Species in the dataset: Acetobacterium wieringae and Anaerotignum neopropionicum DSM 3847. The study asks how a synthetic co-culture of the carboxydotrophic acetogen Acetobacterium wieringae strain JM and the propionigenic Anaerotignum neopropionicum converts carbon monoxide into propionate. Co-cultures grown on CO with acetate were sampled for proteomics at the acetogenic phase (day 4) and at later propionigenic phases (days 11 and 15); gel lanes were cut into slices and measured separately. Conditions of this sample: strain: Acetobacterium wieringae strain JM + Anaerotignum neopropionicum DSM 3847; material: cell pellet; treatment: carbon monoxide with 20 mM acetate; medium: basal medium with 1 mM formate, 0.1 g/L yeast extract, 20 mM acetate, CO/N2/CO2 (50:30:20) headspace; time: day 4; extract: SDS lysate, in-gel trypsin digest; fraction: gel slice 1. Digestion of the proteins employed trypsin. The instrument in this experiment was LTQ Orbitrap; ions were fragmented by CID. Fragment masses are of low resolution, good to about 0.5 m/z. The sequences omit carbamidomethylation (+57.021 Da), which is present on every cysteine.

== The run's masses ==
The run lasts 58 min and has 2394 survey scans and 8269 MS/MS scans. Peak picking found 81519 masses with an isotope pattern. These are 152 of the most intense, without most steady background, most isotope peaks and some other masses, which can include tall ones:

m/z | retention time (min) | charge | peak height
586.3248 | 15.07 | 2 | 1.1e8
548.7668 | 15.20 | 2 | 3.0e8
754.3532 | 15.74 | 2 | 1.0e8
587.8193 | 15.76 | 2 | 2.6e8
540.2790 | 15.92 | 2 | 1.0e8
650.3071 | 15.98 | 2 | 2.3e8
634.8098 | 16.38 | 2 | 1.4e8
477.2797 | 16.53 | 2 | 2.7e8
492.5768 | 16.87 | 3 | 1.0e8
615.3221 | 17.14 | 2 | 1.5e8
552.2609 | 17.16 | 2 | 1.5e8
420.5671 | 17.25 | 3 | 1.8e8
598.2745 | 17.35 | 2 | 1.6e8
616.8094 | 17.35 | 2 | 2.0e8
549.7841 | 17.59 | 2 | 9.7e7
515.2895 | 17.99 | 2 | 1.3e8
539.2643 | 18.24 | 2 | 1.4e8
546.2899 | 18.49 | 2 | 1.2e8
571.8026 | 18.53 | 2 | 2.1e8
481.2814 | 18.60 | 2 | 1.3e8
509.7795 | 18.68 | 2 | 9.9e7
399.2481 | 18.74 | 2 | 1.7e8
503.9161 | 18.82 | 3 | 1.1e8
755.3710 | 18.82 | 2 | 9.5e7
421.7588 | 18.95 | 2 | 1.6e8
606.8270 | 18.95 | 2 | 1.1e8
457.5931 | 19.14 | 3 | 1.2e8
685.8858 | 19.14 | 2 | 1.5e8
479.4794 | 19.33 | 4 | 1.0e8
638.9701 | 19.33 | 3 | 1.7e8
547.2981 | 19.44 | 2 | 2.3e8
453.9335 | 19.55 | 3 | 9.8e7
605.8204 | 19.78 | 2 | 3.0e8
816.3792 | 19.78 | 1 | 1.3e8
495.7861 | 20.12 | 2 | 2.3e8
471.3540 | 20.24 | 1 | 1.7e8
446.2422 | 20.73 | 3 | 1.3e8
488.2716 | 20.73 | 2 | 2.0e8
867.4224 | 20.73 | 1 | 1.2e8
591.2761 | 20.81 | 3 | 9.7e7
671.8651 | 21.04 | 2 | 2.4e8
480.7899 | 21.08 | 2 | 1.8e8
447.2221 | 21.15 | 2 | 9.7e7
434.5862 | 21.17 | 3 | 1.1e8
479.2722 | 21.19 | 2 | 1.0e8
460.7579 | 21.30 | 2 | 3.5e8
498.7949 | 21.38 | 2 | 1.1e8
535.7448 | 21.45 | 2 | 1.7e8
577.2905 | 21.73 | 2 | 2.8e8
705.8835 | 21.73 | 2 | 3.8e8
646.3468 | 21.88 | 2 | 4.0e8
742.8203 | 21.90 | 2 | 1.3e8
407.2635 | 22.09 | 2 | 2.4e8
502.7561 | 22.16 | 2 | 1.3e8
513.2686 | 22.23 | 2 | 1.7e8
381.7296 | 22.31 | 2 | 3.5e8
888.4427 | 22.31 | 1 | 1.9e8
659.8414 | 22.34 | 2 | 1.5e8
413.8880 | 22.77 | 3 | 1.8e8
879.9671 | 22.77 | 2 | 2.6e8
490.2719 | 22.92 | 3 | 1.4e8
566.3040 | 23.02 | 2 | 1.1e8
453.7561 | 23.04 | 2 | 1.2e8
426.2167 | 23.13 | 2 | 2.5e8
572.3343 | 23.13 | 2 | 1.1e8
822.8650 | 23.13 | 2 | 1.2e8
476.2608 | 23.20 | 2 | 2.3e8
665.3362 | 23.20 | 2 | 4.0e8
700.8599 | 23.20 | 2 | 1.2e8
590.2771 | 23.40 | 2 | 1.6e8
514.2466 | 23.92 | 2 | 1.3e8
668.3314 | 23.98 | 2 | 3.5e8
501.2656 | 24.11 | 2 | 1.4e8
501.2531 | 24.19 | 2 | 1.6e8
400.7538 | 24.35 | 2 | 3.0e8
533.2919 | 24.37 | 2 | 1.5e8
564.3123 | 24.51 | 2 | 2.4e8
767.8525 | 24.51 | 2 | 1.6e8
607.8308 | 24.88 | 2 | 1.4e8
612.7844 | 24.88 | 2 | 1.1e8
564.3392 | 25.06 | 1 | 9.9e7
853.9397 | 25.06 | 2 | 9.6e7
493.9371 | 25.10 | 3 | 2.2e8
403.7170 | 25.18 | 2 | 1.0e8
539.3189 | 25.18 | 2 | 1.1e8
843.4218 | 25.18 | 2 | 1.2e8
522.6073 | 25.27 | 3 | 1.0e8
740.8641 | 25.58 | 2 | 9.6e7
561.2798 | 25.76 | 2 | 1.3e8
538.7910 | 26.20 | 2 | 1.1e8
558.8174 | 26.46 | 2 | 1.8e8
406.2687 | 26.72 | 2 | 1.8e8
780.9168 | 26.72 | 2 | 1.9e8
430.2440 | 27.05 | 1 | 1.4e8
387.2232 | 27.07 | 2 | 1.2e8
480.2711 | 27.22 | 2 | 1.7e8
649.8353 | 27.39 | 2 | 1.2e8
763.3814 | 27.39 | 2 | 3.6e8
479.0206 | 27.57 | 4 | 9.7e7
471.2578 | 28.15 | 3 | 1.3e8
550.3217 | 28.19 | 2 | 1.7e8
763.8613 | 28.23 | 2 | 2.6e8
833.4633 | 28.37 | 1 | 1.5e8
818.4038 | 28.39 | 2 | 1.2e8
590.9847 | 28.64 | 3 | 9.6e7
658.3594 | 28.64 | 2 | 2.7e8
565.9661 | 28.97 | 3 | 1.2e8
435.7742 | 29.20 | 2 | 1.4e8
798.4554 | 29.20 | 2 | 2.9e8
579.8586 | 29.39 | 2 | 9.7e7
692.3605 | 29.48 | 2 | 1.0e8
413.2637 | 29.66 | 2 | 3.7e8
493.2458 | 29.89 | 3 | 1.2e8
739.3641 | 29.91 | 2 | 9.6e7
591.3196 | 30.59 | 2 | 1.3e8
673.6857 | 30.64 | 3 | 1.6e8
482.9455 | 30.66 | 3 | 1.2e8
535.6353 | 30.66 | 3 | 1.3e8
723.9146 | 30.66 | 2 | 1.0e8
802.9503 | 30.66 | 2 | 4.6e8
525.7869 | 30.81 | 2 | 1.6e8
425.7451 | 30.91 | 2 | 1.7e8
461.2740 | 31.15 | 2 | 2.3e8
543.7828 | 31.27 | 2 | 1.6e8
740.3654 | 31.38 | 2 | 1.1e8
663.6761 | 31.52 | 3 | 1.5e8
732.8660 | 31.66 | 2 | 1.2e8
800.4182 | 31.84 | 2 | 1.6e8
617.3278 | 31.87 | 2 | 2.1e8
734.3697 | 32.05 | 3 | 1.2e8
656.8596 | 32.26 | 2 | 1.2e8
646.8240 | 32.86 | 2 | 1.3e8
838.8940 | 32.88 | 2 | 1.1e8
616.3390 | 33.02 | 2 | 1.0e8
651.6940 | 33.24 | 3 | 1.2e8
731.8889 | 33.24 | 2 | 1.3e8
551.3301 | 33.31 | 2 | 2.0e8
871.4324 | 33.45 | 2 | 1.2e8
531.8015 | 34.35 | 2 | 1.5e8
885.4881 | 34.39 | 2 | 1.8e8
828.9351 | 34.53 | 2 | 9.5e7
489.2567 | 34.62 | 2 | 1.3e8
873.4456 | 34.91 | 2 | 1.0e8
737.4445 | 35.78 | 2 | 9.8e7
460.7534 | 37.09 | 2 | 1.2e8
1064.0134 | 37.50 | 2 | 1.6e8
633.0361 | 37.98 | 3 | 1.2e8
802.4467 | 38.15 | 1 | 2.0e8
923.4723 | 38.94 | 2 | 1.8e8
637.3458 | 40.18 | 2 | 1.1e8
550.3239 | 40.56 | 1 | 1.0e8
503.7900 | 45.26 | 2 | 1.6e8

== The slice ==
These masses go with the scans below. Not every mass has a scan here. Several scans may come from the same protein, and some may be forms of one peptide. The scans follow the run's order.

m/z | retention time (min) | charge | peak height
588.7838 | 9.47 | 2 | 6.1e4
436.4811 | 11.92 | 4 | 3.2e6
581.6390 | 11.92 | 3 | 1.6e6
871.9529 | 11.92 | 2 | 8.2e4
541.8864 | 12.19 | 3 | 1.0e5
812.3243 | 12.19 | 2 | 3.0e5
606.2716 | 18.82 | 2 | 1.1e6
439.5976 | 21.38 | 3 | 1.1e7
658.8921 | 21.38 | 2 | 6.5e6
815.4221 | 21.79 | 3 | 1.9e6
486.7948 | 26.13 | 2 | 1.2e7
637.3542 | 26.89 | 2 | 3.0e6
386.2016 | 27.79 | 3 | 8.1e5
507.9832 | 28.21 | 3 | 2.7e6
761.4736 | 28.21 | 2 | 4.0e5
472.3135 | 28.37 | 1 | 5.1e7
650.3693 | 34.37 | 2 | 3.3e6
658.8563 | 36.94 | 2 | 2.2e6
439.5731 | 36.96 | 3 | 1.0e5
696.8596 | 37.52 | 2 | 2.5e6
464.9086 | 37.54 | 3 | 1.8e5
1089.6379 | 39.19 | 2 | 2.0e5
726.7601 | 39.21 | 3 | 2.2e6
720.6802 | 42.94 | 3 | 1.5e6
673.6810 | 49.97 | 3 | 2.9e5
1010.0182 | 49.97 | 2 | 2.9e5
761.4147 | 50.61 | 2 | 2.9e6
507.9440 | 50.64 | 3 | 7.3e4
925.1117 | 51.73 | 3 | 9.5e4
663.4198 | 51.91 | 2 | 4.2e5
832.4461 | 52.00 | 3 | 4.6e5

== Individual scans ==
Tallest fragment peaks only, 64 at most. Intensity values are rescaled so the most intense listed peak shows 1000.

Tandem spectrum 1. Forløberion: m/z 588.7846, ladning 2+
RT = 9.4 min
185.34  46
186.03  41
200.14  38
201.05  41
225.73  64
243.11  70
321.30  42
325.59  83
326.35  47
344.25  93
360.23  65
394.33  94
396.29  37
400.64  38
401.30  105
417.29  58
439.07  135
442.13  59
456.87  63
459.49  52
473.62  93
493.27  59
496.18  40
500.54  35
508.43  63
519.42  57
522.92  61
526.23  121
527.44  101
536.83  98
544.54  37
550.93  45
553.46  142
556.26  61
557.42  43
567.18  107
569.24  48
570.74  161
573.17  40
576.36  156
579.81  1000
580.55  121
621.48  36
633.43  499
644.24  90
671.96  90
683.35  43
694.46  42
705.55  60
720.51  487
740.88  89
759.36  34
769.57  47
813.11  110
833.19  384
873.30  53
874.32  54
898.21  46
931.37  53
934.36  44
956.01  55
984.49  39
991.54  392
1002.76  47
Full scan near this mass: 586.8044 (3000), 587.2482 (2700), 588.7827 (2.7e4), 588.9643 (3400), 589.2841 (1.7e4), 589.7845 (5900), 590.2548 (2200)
Interpretation: NAGTLSGGESQR (99%)
Peak annotations:
  579.81 p-H2O++
  633.43 y6
  720.51 y7
  991.54 y10
  833.19 y8
  576.36 y5
  526.23 b6-H2O
  344.25 b4
  243.11 b3
  417.29 y8++
  519.42 y4
  874.32 b10
  186.03 b2
  984.49 b11-H2O
  544.54 b6

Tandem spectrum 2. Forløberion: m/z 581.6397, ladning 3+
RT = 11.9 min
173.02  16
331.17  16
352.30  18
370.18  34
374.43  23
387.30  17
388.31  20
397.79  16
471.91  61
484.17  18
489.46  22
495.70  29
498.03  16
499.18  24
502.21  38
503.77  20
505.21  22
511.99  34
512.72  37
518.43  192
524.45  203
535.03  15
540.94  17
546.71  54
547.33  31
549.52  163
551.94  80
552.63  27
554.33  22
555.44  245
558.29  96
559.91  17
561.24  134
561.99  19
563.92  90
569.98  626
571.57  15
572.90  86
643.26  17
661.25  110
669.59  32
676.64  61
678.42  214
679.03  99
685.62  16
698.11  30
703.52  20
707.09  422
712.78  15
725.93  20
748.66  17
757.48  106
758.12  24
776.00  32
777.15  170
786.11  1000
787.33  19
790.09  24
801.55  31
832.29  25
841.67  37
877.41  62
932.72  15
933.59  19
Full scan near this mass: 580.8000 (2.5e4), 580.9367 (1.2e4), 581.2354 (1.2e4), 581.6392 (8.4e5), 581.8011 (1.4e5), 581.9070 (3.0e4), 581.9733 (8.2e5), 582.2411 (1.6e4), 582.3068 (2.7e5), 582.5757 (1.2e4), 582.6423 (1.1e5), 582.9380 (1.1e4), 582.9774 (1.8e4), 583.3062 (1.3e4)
Interpretation: ATGTGPNGRVEVDDVKK (99%)
Peak annotations:
  786.11 y15++
  569.98 b12++
  707.09 y13++
  678.42 y12++
  524.45 y15+++
  518.43 y15-H2O+++
  777.15 y15-H2O++
  561.24 b12-H2O++
  757.48 y14++
  558.29 y16+++
  563.92 y10-H2O++
  572.90 y10++
  370.18 b5-H2O
  832.29 y7
  374.43 y3
  489.46 y4

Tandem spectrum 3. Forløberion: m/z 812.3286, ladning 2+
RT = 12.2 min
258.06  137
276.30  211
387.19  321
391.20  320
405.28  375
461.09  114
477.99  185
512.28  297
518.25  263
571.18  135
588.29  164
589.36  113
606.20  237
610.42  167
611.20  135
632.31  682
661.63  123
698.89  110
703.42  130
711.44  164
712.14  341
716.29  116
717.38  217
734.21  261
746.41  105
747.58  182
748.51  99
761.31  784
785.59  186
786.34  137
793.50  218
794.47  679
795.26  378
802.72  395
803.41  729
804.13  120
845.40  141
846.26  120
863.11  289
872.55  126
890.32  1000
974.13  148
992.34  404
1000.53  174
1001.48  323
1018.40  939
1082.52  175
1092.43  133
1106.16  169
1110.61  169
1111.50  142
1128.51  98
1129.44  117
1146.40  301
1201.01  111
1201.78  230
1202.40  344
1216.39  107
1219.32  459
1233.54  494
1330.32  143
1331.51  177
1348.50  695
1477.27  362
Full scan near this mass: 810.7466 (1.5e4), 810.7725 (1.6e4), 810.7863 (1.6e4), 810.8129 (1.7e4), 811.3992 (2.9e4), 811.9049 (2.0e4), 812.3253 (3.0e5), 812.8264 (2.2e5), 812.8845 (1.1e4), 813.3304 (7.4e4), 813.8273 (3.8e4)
Interpretation: CDDSQQEENLEEK (99%)
Peak annotations:
  890.32 y7
  1018.40 y8
  761.31 y6
  803.41 p-H2O++
  1348.50 y11 or b11
  632.31 y5
  1233.54 y10
  1219.32 b10
  992.34 b8
  405.28 y3
  1202.40 b10-NH3
  387.19 y3-H2O
  391.20 b3
  1146.40 y9
  863.11 b7
  518.25 y4
  734.21 b6
  606.20 b5
  477.99 b4
  1331.51 y11-NH3 or b11-NH3
  258.06 b2-H2O
  1129.44 y9-NH3
  716.29 b6-H2O
  461.09 b4-NH3
  1128.51 y9-H2O

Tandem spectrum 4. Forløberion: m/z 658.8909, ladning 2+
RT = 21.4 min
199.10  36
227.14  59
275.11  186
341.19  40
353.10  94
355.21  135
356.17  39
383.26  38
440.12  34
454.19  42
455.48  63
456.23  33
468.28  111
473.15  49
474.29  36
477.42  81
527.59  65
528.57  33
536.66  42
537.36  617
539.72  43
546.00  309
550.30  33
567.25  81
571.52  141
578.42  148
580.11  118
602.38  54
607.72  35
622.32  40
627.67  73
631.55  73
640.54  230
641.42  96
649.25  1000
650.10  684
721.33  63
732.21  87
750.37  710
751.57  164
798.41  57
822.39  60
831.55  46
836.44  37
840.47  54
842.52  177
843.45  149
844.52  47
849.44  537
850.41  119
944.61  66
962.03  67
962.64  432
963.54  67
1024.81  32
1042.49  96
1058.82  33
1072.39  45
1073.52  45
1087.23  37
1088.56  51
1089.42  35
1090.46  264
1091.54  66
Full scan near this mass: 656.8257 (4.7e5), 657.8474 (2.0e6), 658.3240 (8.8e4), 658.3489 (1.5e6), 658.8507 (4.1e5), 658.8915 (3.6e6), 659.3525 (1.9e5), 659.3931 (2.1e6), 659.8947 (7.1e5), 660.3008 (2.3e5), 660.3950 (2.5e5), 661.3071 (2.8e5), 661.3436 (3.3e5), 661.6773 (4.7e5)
Interpretation: LIQLVTATSDKK (99%)
Peak annotations:
  649.25 y6
  750.37 y7
  849.44 y8
  962.64 y9
  546.00 y10++
  1090.46 y10
  275.11 y2
  751.57 y7 isotope
  578.42 y5
  355.21 b3
  850.41 y8 isotope
  468.28 b4
  1042.49 b10
  477.42 y4
  567.25 b5
  963.54 y9 isotope
  944.61 y9-H2O
  1091.54 y10 isotope
  721.33 b7-H2O
  822.39 b8-H2O
  227.14 b2
  602.38 y11++
  840.47 b8
  831.55 y8-H2O
  1073.52 y10-NH3
  356.17 b3 isotope
  199.10 a2
  550.30 b5-NH3

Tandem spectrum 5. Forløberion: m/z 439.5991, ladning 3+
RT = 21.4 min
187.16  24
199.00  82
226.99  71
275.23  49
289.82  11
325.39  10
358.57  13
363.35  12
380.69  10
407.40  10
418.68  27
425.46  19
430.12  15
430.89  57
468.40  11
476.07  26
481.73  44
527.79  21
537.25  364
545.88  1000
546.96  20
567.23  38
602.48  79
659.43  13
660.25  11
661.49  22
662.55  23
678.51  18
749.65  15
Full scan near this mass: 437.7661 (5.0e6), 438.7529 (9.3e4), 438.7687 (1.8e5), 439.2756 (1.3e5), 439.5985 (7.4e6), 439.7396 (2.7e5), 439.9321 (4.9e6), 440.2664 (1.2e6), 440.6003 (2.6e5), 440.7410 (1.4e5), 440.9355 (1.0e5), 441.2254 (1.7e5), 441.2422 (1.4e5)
The same neutral mass as scan 4, in a different charge state and at about the same time. Shared peaks include scan 4's b2, b5, y2, y10++ and y11++.
Interpretation: LIQLVTATSDKK (99%)
Peak annotations:
  545.88 y10++
  537.25 y10-NH3++ or y10-H2O++
  199.00 a2
  602.48 y11++
  226.99 b2
  275.23 y2
  481.73 y9++
  567.23 b5

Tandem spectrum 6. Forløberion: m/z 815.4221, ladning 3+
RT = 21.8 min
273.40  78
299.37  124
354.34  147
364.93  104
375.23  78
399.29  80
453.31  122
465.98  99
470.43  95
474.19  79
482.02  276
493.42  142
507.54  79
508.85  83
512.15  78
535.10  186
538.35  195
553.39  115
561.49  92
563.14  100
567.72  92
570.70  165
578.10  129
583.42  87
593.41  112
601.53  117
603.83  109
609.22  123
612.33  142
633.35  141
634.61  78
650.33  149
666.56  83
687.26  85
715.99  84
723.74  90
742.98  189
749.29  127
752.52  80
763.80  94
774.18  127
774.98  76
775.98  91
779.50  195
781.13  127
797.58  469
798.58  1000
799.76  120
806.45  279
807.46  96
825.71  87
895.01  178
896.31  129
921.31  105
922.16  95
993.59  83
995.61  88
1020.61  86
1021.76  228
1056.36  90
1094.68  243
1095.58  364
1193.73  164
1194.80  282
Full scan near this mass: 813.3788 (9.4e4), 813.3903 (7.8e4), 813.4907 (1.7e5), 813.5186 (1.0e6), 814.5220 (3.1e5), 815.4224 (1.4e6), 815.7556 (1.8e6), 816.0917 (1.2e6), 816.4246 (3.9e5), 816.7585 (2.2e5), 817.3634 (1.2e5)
Interpretation: not identified

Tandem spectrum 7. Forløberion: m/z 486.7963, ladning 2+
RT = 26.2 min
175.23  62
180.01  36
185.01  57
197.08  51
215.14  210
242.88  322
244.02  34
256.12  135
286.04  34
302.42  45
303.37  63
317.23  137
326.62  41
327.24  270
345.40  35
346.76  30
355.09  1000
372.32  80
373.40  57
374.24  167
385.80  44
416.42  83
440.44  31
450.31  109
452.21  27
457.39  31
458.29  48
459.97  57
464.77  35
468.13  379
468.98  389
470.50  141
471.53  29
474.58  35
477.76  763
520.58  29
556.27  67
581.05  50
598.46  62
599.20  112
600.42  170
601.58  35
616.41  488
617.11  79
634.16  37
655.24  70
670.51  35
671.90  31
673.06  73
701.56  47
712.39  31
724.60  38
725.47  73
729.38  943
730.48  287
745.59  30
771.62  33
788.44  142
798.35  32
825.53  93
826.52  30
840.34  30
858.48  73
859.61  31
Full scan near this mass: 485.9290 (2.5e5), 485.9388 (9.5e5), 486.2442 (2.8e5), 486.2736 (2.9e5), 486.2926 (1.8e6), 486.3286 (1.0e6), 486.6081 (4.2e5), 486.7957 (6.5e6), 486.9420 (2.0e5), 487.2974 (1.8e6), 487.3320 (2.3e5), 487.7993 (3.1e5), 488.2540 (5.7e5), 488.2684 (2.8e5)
Interpretation: ALSTLLAQR (95%)
Peak annotations:
  355.09 b4-H2O
  477.76 p-H2O++
  468.13 b5-H2O
  600.42 y5
  374.24 y3
  788.44 y7
  599.20 b6
  303.37 y2
  175.23 y1
  185.01 b2
  701.56 y6
  670.51 b7
  601.58 y5 isotope
  798.35 b8

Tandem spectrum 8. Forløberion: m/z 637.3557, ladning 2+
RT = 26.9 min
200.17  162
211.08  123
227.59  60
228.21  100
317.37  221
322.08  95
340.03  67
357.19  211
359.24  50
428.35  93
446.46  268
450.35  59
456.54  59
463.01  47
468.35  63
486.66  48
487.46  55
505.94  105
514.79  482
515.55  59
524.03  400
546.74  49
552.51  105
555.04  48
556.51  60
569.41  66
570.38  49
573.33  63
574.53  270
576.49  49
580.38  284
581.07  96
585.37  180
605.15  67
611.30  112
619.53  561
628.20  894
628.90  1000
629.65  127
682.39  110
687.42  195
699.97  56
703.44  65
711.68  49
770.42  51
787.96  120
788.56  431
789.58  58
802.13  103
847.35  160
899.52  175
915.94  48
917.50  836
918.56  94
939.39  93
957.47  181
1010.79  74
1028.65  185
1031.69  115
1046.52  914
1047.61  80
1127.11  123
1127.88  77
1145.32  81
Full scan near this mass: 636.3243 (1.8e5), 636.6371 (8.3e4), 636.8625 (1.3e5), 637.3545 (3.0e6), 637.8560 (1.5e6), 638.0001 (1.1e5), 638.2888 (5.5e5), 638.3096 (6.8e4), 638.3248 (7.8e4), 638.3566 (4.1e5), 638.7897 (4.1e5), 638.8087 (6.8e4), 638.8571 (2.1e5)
Interpretation: NLEETIKEGIK (99%)
Peak annotations:
  1046.52 y9
  628.20 p-H2O++
  917.50 y8
  514.79 y9-H2O++
  788.56 y7
  524.03 y9++
  580.38 y10++
  574.53 y5
  446.46 y4
  317.37 y3
  357.19 b3
  687.42 y6
  1028.65 y9-H2O
  957.47 b8
  899.52 y8-H2O
  200.17 a2
  211.08 b2-NH3
  682.39 b6-H2O
  228.21 b2
  918.56 y8 isotope
  428.35 y4-H2O
  939.39 b8-H2O
  1047.61 y9 isotope
  340.03 b3-NH3
  569.41 b5-H2O
  468.35 b4-H2O
  789.58 y7 isotope
  770.42 y7-H2O

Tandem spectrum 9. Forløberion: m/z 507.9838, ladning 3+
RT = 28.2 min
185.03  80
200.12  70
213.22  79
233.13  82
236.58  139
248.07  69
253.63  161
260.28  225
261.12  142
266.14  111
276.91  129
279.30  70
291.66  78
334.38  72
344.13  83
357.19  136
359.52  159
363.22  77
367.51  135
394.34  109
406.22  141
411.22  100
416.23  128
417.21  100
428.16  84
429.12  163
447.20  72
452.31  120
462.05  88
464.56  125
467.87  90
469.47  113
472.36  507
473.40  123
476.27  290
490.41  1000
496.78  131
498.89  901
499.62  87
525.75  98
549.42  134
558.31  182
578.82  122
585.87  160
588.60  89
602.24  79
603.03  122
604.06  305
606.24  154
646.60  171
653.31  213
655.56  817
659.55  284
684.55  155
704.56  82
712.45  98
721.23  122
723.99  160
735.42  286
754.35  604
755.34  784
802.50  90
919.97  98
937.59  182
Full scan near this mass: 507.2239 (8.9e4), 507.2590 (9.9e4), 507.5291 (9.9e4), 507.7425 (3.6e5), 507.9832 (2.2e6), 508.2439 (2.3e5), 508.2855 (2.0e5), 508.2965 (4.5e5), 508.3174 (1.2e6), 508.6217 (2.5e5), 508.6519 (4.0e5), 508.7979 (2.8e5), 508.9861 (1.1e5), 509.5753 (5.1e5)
Interpretation: VLVLKPDATLPVTR (99%)
Peak annotations:
  655.56 y12++
  472.36 y4
  937.59 b9
  606.24 y11++
  549.42 y10++
  473.40 y4 isotope
  469.47 b9++
  185.03 a2
  213.22 b2

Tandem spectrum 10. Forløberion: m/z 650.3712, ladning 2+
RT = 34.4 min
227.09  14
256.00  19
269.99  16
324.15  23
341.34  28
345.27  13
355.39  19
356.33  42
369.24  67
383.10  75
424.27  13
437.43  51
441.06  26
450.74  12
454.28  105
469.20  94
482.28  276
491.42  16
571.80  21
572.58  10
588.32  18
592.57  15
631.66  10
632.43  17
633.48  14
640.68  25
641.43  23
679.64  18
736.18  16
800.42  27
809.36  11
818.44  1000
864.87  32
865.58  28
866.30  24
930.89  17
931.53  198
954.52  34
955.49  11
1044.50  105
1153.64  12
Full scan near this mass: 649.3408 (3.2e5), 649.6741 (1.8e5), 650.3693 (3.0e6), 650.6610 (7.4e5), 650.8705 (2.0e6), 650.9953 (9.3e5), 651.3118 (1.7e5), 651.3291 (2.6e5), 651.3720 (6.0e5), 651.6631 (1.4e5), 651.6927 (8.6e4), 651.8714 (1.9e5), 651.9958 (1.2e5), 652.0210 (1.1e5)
Interpretation: VGVLLPETGTWK (99%)
Peak annotations:
  818.44 y7
  482.28 b5
  931.53 y8
  454.28 a5
  1044.50 y9
  369.24 b4
  341.34 a4
  800.42 y7-H2O
  866.30 b9

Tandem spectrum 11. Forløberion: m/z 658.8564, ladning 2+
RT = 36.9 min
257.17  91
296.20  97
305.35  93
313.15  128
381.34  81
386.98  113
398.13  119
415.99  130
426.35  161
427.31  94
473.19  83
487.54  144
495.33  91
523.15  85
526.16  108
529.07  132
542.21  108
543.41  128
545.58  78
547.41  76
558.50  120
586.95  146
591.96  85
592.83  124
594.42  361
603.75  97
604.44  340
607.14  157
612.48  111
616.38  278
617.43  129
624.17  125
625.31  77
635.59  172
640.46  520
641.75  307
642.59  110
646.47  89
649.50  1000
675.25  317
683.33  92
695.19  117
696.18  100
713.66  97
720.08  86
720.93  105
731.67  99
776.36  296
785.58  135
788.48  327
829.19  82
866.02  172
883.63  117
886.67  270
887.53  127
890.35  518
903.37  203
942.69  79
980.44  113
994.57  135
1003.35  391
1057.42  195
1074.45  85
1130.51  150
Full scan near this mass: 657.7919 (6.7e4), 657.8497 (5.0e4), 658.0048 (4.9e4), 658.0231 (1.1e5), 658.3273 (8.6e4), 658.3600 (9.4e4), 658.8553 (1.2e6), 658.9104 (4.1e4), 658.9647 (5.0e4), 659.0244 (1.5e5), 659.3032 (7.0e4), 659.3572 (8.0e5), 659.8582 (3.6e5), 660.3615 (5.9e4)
Interpretation: SVDNLLAGIEASK (99%)
Peak annotations:
  649.50 p-H2O++
  604.44 y6
  788.48 y8
  675.25 y7
  1130.51 y11
  529.07 b5
  415.99 b4
  624.17 b6-H2O
  398.13 b4-H2O
  695.19 b7-H2O
  547.41 y5

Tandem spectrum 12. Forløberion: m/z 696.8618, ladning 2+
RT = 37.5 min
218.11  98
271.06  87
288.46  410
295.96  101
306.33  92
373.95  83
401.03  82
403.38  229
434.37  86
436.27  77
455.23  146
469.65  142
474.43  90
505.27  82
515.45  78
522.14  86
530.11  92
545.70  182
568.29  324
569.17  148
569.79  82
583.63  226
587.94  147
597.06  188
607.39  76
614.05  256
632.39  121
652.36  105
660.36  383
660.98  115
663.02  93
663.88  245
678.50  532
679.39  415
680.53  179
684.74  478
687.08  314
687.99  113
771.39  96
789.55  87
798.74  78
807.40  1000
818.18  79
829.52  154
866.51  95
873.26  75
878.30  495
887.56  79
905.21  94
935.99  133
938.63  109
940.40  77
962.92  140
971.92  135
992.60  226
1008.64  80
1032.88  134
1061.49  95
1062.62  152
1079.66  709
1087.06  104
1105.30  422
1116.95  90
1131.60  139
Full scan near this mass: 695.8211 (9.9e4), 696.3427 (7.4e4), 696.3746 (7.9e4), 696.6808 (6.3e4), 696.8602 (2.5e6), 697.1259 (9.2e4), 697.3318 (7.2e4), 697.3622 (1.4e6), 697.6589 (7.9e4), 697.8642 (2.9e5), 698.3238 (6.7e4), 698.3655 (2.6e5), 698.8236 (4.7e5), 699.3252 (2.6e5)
Interpretation: LSLSNAFDAADLR (98%)
Peak annotations:
  807.40 y7
  1079.66 y10
  878.30 y8
  288.46 y2
  660.36 y6
  403.38 y3
  992.60 y9
  597.06 y11++
  1062.62 y10-NH3
  474.43 y4
  789.55 y7-H2O
  515.45 b5

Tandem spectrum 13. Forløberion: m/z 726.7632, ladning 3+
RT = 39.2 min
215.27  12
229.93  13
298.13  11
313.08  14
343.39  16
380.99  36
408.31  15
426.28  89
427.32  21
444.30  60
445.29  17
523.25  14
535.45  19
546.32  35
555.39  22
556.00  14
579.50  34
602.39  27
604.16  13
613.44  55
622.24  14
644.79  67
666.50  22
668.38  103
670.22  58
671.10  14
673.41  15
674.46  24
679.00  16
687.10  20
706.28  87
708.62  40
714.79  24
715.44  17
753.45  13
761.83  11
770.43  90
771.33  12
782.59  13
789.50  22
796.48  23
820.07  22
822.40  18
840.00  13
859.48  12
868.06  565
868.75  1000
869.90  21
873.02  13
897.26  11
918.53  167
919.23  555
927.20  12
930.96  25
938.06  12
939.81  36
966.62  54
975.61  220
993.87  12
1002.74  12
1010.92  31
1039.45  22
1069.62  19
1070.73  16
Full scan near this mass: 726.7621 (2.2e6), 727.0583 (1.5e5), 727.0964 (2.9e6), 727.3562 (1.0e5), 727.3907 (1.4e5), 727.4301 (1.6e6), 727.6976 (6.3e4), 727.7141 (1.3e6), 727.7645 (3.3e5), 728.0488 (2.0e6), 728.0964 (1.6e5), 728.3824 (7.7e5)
Interpretation: TGALTPVAELRPVSLAGSVIAR (99%)
Peak annotations:
  868.06 y17++
  918.53 y18++
  770.43 y15++
  426.28 b5-H2O
  444.30 b5
  670.22 y13++
  613.44 y12++
  546.32 b11-H2O++
  1010.92 y20++
  602.39 y6
  555.39 b11++
  1039.45 y21++
  427.32 b5-H2O isotope
  445.29 b5 isotope

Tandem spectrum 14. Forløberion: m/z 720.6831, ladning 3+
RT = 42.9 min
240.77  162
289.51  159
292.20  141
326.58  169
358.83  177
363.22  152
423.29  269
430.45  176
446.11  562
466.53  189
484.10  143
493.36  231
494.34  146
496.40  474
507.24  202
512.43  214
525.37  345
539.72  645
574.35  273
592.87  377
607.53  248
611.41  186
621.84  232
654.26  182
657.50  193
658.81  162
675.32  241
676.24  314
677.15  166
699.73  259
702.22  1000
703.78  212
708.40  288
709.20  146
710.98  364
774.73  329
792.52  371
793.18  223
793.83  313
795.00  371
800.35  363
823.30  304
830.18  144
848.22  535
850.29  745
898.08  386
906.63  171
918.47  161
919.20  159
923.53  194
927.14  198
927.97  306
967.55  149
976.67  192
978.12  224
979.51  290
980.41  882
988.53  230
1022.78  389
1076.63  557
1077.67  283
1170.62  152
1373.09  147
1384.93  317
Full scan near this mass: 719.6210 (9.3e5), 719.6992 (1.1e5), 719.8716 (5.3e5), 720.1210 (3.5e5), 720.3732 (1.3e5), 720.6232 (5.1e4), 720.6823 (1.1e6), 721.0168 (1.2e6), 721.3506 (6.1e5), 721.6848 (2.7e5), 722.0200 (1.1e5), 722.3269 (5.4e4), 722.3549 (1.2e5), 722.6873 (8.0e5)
Interpretation: no confident match

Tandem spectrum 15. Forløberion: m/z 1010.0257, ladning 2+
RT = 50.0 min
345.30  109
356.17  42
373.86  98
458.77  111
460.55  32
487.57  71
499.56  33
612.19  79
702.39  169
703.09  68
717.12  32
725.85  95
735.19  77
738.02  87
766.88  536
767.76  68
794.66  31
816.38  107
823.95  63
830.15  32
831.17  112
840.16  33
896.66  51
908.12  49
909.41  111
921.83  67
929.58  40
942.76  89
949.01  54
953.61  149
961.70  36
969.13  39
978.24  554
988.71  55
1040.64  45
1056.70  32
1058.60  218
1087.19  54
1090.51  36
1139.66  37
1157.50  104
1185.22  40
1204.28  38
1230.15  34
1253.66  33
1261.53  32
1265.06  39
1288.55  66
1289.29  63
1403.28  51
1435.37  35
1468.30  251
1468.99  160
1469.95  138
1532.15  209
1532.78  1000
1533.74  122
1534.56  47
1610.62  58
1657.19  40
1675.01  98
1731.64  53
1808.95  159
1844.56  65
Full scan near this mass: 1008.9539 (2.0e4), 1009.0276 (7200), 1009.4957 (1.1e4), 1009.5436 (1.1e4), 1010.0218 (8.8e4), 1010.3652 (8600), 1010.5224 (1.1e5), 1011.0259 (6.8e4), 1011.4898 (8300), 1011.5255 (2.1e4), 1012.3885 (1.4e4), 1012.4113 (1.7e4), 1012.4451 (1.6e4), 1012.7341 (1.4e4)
Interpretation: LPYLPM(ox)DDELNPFLGLR (90%)
Peak annotations:
  1532.78 y13
  766.88 y13++
  1058.60 y9
  702.39 y6
  1808.95 y15
  953.61 y16++
  1533.74 y13 isotope
  345.30 y3
  816.38 y7
  1675.01 b14
  1288.55 y11
  1040.64 y9-H2O
  356.17 b3-H2O
  929.58 y8
  961.70 b8
  1090.51 b9

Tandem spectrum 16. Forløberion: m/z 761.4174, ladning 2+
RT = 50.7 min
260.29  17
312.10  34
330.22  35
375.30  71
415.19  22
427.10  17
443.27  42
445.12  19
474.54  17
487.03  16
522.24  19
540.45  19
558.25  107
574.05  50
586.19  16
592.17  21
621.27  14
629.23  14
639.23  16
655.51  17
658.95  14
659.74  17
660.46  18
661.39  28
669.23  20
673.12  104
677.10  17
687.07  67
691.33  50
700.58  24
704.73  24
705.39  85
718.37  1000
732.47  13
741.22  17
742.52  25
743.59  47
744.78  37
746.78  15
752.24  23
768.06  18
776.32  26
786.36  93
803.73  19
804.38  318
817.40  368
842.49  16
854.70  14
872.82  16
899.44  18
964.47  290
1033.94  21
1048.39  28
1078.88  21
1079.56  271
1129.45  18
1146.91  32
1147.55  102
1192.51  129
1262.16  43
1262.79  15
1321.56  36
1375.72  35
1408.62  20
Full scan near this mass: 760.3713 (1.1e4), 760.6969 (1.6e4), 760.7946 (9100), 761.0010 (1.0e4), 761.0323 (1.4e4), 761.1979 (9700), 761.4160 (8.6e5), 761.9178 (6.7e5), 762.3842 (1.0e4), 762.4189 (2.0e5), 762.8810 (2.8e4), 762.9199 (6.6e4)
Interpretation: ISELDFVPFVDLK (99%)
Peak annotations:
  718.37 y6
  817.40 y7
  804.38 b7
  964.47 y8
  1079.56 y9
  1192.51 y10
  558.25 b5
  1147.55 b10
  786.36 b7-H2O
  705.39 b6
  375.30 y3
  443.27 b4
  1321.56 y11
  330.22 b3
  1375.72 b12
  312.10 b3-H2O
  661.39 y11++
  1048.39 b9
  776.32 a7
  415.19 a4

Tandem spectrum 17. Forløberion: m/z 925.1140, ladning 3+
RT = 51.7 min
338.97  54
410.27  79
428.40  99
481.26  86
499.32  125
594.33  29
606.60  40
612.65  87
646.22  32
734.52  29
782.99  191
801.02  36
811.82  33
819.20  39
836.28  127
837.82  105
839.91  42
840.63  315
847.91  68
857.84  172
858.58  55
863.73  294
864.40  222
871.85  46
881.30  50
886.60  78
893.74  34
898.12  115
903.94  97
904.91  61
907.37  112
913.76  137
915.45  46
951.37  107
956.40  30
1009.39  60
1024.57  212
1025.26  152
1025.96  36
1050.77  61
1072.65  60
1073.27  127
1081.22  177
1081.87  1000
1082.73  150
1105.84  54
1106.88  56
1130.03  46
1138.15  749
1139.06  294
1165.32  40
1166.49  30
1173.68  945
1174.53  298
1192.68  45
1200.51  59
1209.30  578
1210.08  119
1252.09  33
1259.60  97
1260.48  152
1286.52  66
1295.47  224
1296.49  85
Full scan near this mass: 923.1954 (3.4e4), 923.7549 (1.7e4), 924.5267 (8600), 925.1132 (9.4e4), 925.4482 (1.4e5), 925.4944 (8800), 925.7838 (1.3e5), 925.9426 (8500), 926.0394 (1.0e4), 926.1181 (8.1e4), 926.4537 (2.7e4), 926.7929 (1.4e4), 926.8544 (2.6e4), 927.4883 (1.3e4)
Interpretation: AIATAALNM(ox)ETGEEIMDFVQESMKK (65%) / AIATAALNMETGEEIM(ox)DFVQESMKK (15%) / AIATAALNMETGEEIMDFVQESM(ox)KK (10%)
Peak annotations (top candidate):
  1081.87 y18++
  1173.68 y20++
  1138.15 y19++
  1209.30 y21++
  1295.47 y23++
  1024.57 y17++
  782.99 y20+++
  836.28 y14++
  499.32 b6
  951.37 y16++
  428.40 b5
  1259.60 y22++
  481.26 b6-H2O
  410.27 b5-H2O
  886.60 y15++
  594.33 b7-H2O

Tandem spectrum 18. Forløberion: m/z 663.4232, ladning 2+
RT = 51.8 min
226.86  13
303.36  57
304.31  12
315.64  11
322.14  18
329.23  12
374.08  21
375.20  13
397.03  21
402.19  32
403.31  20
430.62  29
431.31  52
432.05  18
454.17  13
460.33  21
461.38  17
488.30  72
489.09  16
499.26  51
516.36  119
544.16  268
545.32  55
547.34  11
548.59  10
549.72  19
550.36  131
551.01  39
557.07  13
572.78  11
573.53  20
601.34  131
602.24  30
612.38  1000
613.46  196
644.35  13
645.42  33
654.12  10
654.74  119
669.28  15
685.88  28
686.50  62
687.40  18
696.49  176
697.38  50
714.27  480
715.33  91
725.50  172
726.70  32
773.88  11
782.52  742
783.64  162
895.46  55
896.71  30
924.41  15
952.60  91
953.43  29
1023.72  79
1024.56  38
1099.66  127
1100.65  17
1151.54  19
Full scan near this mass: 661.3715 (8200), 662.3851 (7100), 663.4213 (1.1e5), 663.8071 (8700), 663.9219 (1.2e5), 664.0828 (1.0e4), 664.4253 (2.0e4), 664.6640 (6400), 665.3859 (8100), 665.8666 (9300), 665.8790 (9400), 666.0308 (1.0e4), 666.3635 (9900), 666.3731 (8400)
Interpretation: LIFGLGIPLVGAR (99%)
Peak annotations:
  612.38 y6
  782.52 y8
  714.27 b7
  544.16 b5
  613.46 y6 isotope
  696.49 b7-H2O
  725.50 y7
  783.64 y8 isotope
  550.36 y11++
  601.34 b6
  1099.66 y11
  516.36 a5
  654.74 p-H2O++
  715.33 b7 isotope
  952.60 y10
  1023.72 b10
  686.50 a7
  303.36 y3
  895.46 y9
  545.32 b5 isotope
  431.31 b4
  697.38 b7-H2O isotope
  1024.56 b10 isotope
  402.19 y4
  726.70 y7 isotope
  602.24 b6 isotope
  953.43 y10 isotope
  1100.65 y11 isotope

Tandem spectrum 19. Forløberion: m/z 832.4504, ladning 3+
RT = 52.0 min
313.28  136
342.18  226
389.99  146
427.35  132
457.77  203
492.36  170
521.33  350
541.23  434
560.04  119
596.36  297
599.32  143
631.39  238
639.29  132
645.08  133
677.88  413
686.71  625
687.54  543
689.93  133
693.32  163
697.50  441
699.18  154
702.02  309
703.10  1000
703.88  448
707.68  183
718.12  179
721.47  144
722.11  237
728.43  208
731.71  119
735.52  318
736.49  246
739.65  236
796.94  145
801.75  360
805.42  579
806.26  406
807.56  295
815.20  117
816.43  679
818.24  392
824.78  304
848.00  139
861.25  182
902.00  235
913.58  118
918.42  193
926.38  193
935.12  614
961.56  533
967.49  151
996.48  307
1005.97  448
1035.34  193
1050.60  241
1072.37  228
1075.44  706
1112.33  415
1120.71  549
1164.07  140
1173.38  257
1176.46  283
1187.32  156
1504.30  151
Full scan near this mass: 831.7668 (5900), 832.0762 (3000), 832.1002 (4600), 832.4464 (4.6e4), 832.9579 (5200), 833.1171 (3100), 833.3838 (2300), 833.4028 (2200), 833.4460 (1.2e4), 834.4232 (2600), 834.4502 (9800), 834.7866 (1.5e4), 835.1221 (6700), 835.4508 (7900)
Interpretation: unknown

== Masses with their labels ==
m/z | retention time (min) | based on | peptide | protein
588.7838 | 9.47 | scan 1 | NAGTLSGGESQR | uvrA
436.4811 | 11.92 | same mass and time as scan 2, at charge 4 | ATGTGPNGRVEVDDVKK | Dihydrolipoyllysine-residue acetyltransferase component of pyruvate dehydrogenase complex (A0A1F2PL89)
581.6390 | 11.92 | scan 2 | ATGTGPNGRVEVDDVKK | Dihydrolipoyllysine-residue acetyltransferase component of pyruvate dehydrogenase complex (A0A1F2PL89)
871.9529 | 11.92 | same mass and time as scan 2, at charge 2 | ATGTGPNGRVEVDDVKK | Dihydrolipoyllysine-residue acetyltransferase component of pyruvate dehydrogenase complex (A0A1F2PL89)
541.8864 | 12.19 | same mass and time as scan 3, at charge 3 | CDDSQQEENLEEK | Dihydrolipoyllysine-residue acetyltransferase component of pyruvate dehydrogenase complex (A0A1F2PL89)
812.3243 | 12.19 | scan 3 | CDDSQQEENLEEK | Dihydrolipoyllysine-residue acetyltransferase component of pyruvate dehydrogenase complex (A0A1F2PL89)
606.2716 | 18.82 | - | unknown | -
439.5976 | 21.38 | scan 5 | LIQLVTATSDKK | ptsI
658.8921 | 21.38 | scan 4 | LIQLVTATSDKK | ptsI
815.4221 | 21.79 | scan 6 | unknown | -
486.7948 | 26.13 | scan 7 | ALSTLLAQR | ABC transporter substrate-binding protein (A0A5D0WLC3)
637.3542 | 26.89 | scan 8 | NLEETIKEGIK | Dihydrolipoyllysine-residue acetyltransferase component of pyruvate dehydrogenase complex (A0A1F2PL89)
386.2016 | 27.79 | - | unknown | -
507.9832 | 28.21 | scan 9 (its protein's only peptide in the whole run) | VLVLKPDATLPVTR | hisZ (rests on one peptide)
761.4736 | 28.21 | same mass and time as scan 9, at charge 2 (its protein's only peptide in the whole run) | VLVLKPDATLPVTR | hisZ (rests on one peptide)
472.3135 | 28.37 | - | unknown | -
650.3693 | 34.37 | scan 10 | VGVLLPETGTWK | ABC transporter substrate-binding protein (A0A5D0WLC3)
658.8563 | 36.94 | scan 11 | SVDNLLAGIEASK | ligA
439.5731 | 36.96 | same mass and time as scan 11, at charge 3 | SVDNLLAGIEASK | ligA
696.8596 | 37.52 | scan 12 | LSLSNAFDAADLR | ligA
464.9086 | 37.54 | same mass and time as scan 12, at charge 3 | LSLSNAFDAADLR | ligA
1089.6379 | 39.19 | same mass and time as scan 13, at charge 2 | TGALTPVAELRPVSLAGSVIAR | ligA
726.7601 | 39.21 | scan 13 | TGALTPVAELRPVSLAGSVIAR | ligA
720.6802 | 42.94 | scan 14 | unknown | -
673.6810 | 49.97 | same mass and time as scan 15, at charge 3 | LPYLPM(ox)DDELNPFLGLR | ptsI
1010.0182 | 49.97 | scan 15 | LPYLPM(ox)DDELNPFLGLR | ptsI
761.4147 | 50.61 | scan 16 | ISELDFVPFVDLK | Dihydrolipoyllysine-residue acetyltransferase component of pyruvate dehydrogenase complex (A0A1F2PL89)
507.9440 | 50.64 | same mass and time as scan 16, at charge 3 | ISELDFVPFVDLK | Dihydrolipoyllysine-residue acetyltransferase component of pyruvate dehydrogenase complex (A0A1F2PL89)
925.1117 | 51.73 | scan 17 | AIATAALNM(ox)ETGEEIMDFVQESMKK (site uncertain) | ptsI
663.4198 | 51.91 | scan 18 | LIFGLGIPLVGAR | ligA
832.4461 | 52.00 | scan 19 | unknown | -

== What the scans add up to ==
- Scans 2, 3, 8 and 16: 4 peptides of Dihydrolipoyllysine-residue acetyltransferase component of pyruvate dehydrogenase complex (pdhC_1, A0A1F2PL89). These scans cover residues 70-82, 93-103, 156-172 and 265-277 of its 632 residues.
- Scans 4, 5, 15 and 17: 3 peptides of Phosphoenolpyruvate-protein phosphotransferase (ptsI, A0A1F2PG68). These scans cover residues 342-358, 484-495 and 548-572 of its 577 residues.
- Scans 7 and 10: 2 peptides of ABC transporter substrate-binding protein (FXB42_12135, A0A5D0WLC3). These scans cover residues 36-47 and 544-552 of its 789 residues.
- Scans 11, 12, 13 and 18: 4 peptides of DNA ligase (ligA, A0A1F2PFC6). These scans cover residues 80-92, 326-347, 485-497 and 504-516 of its 665 residues.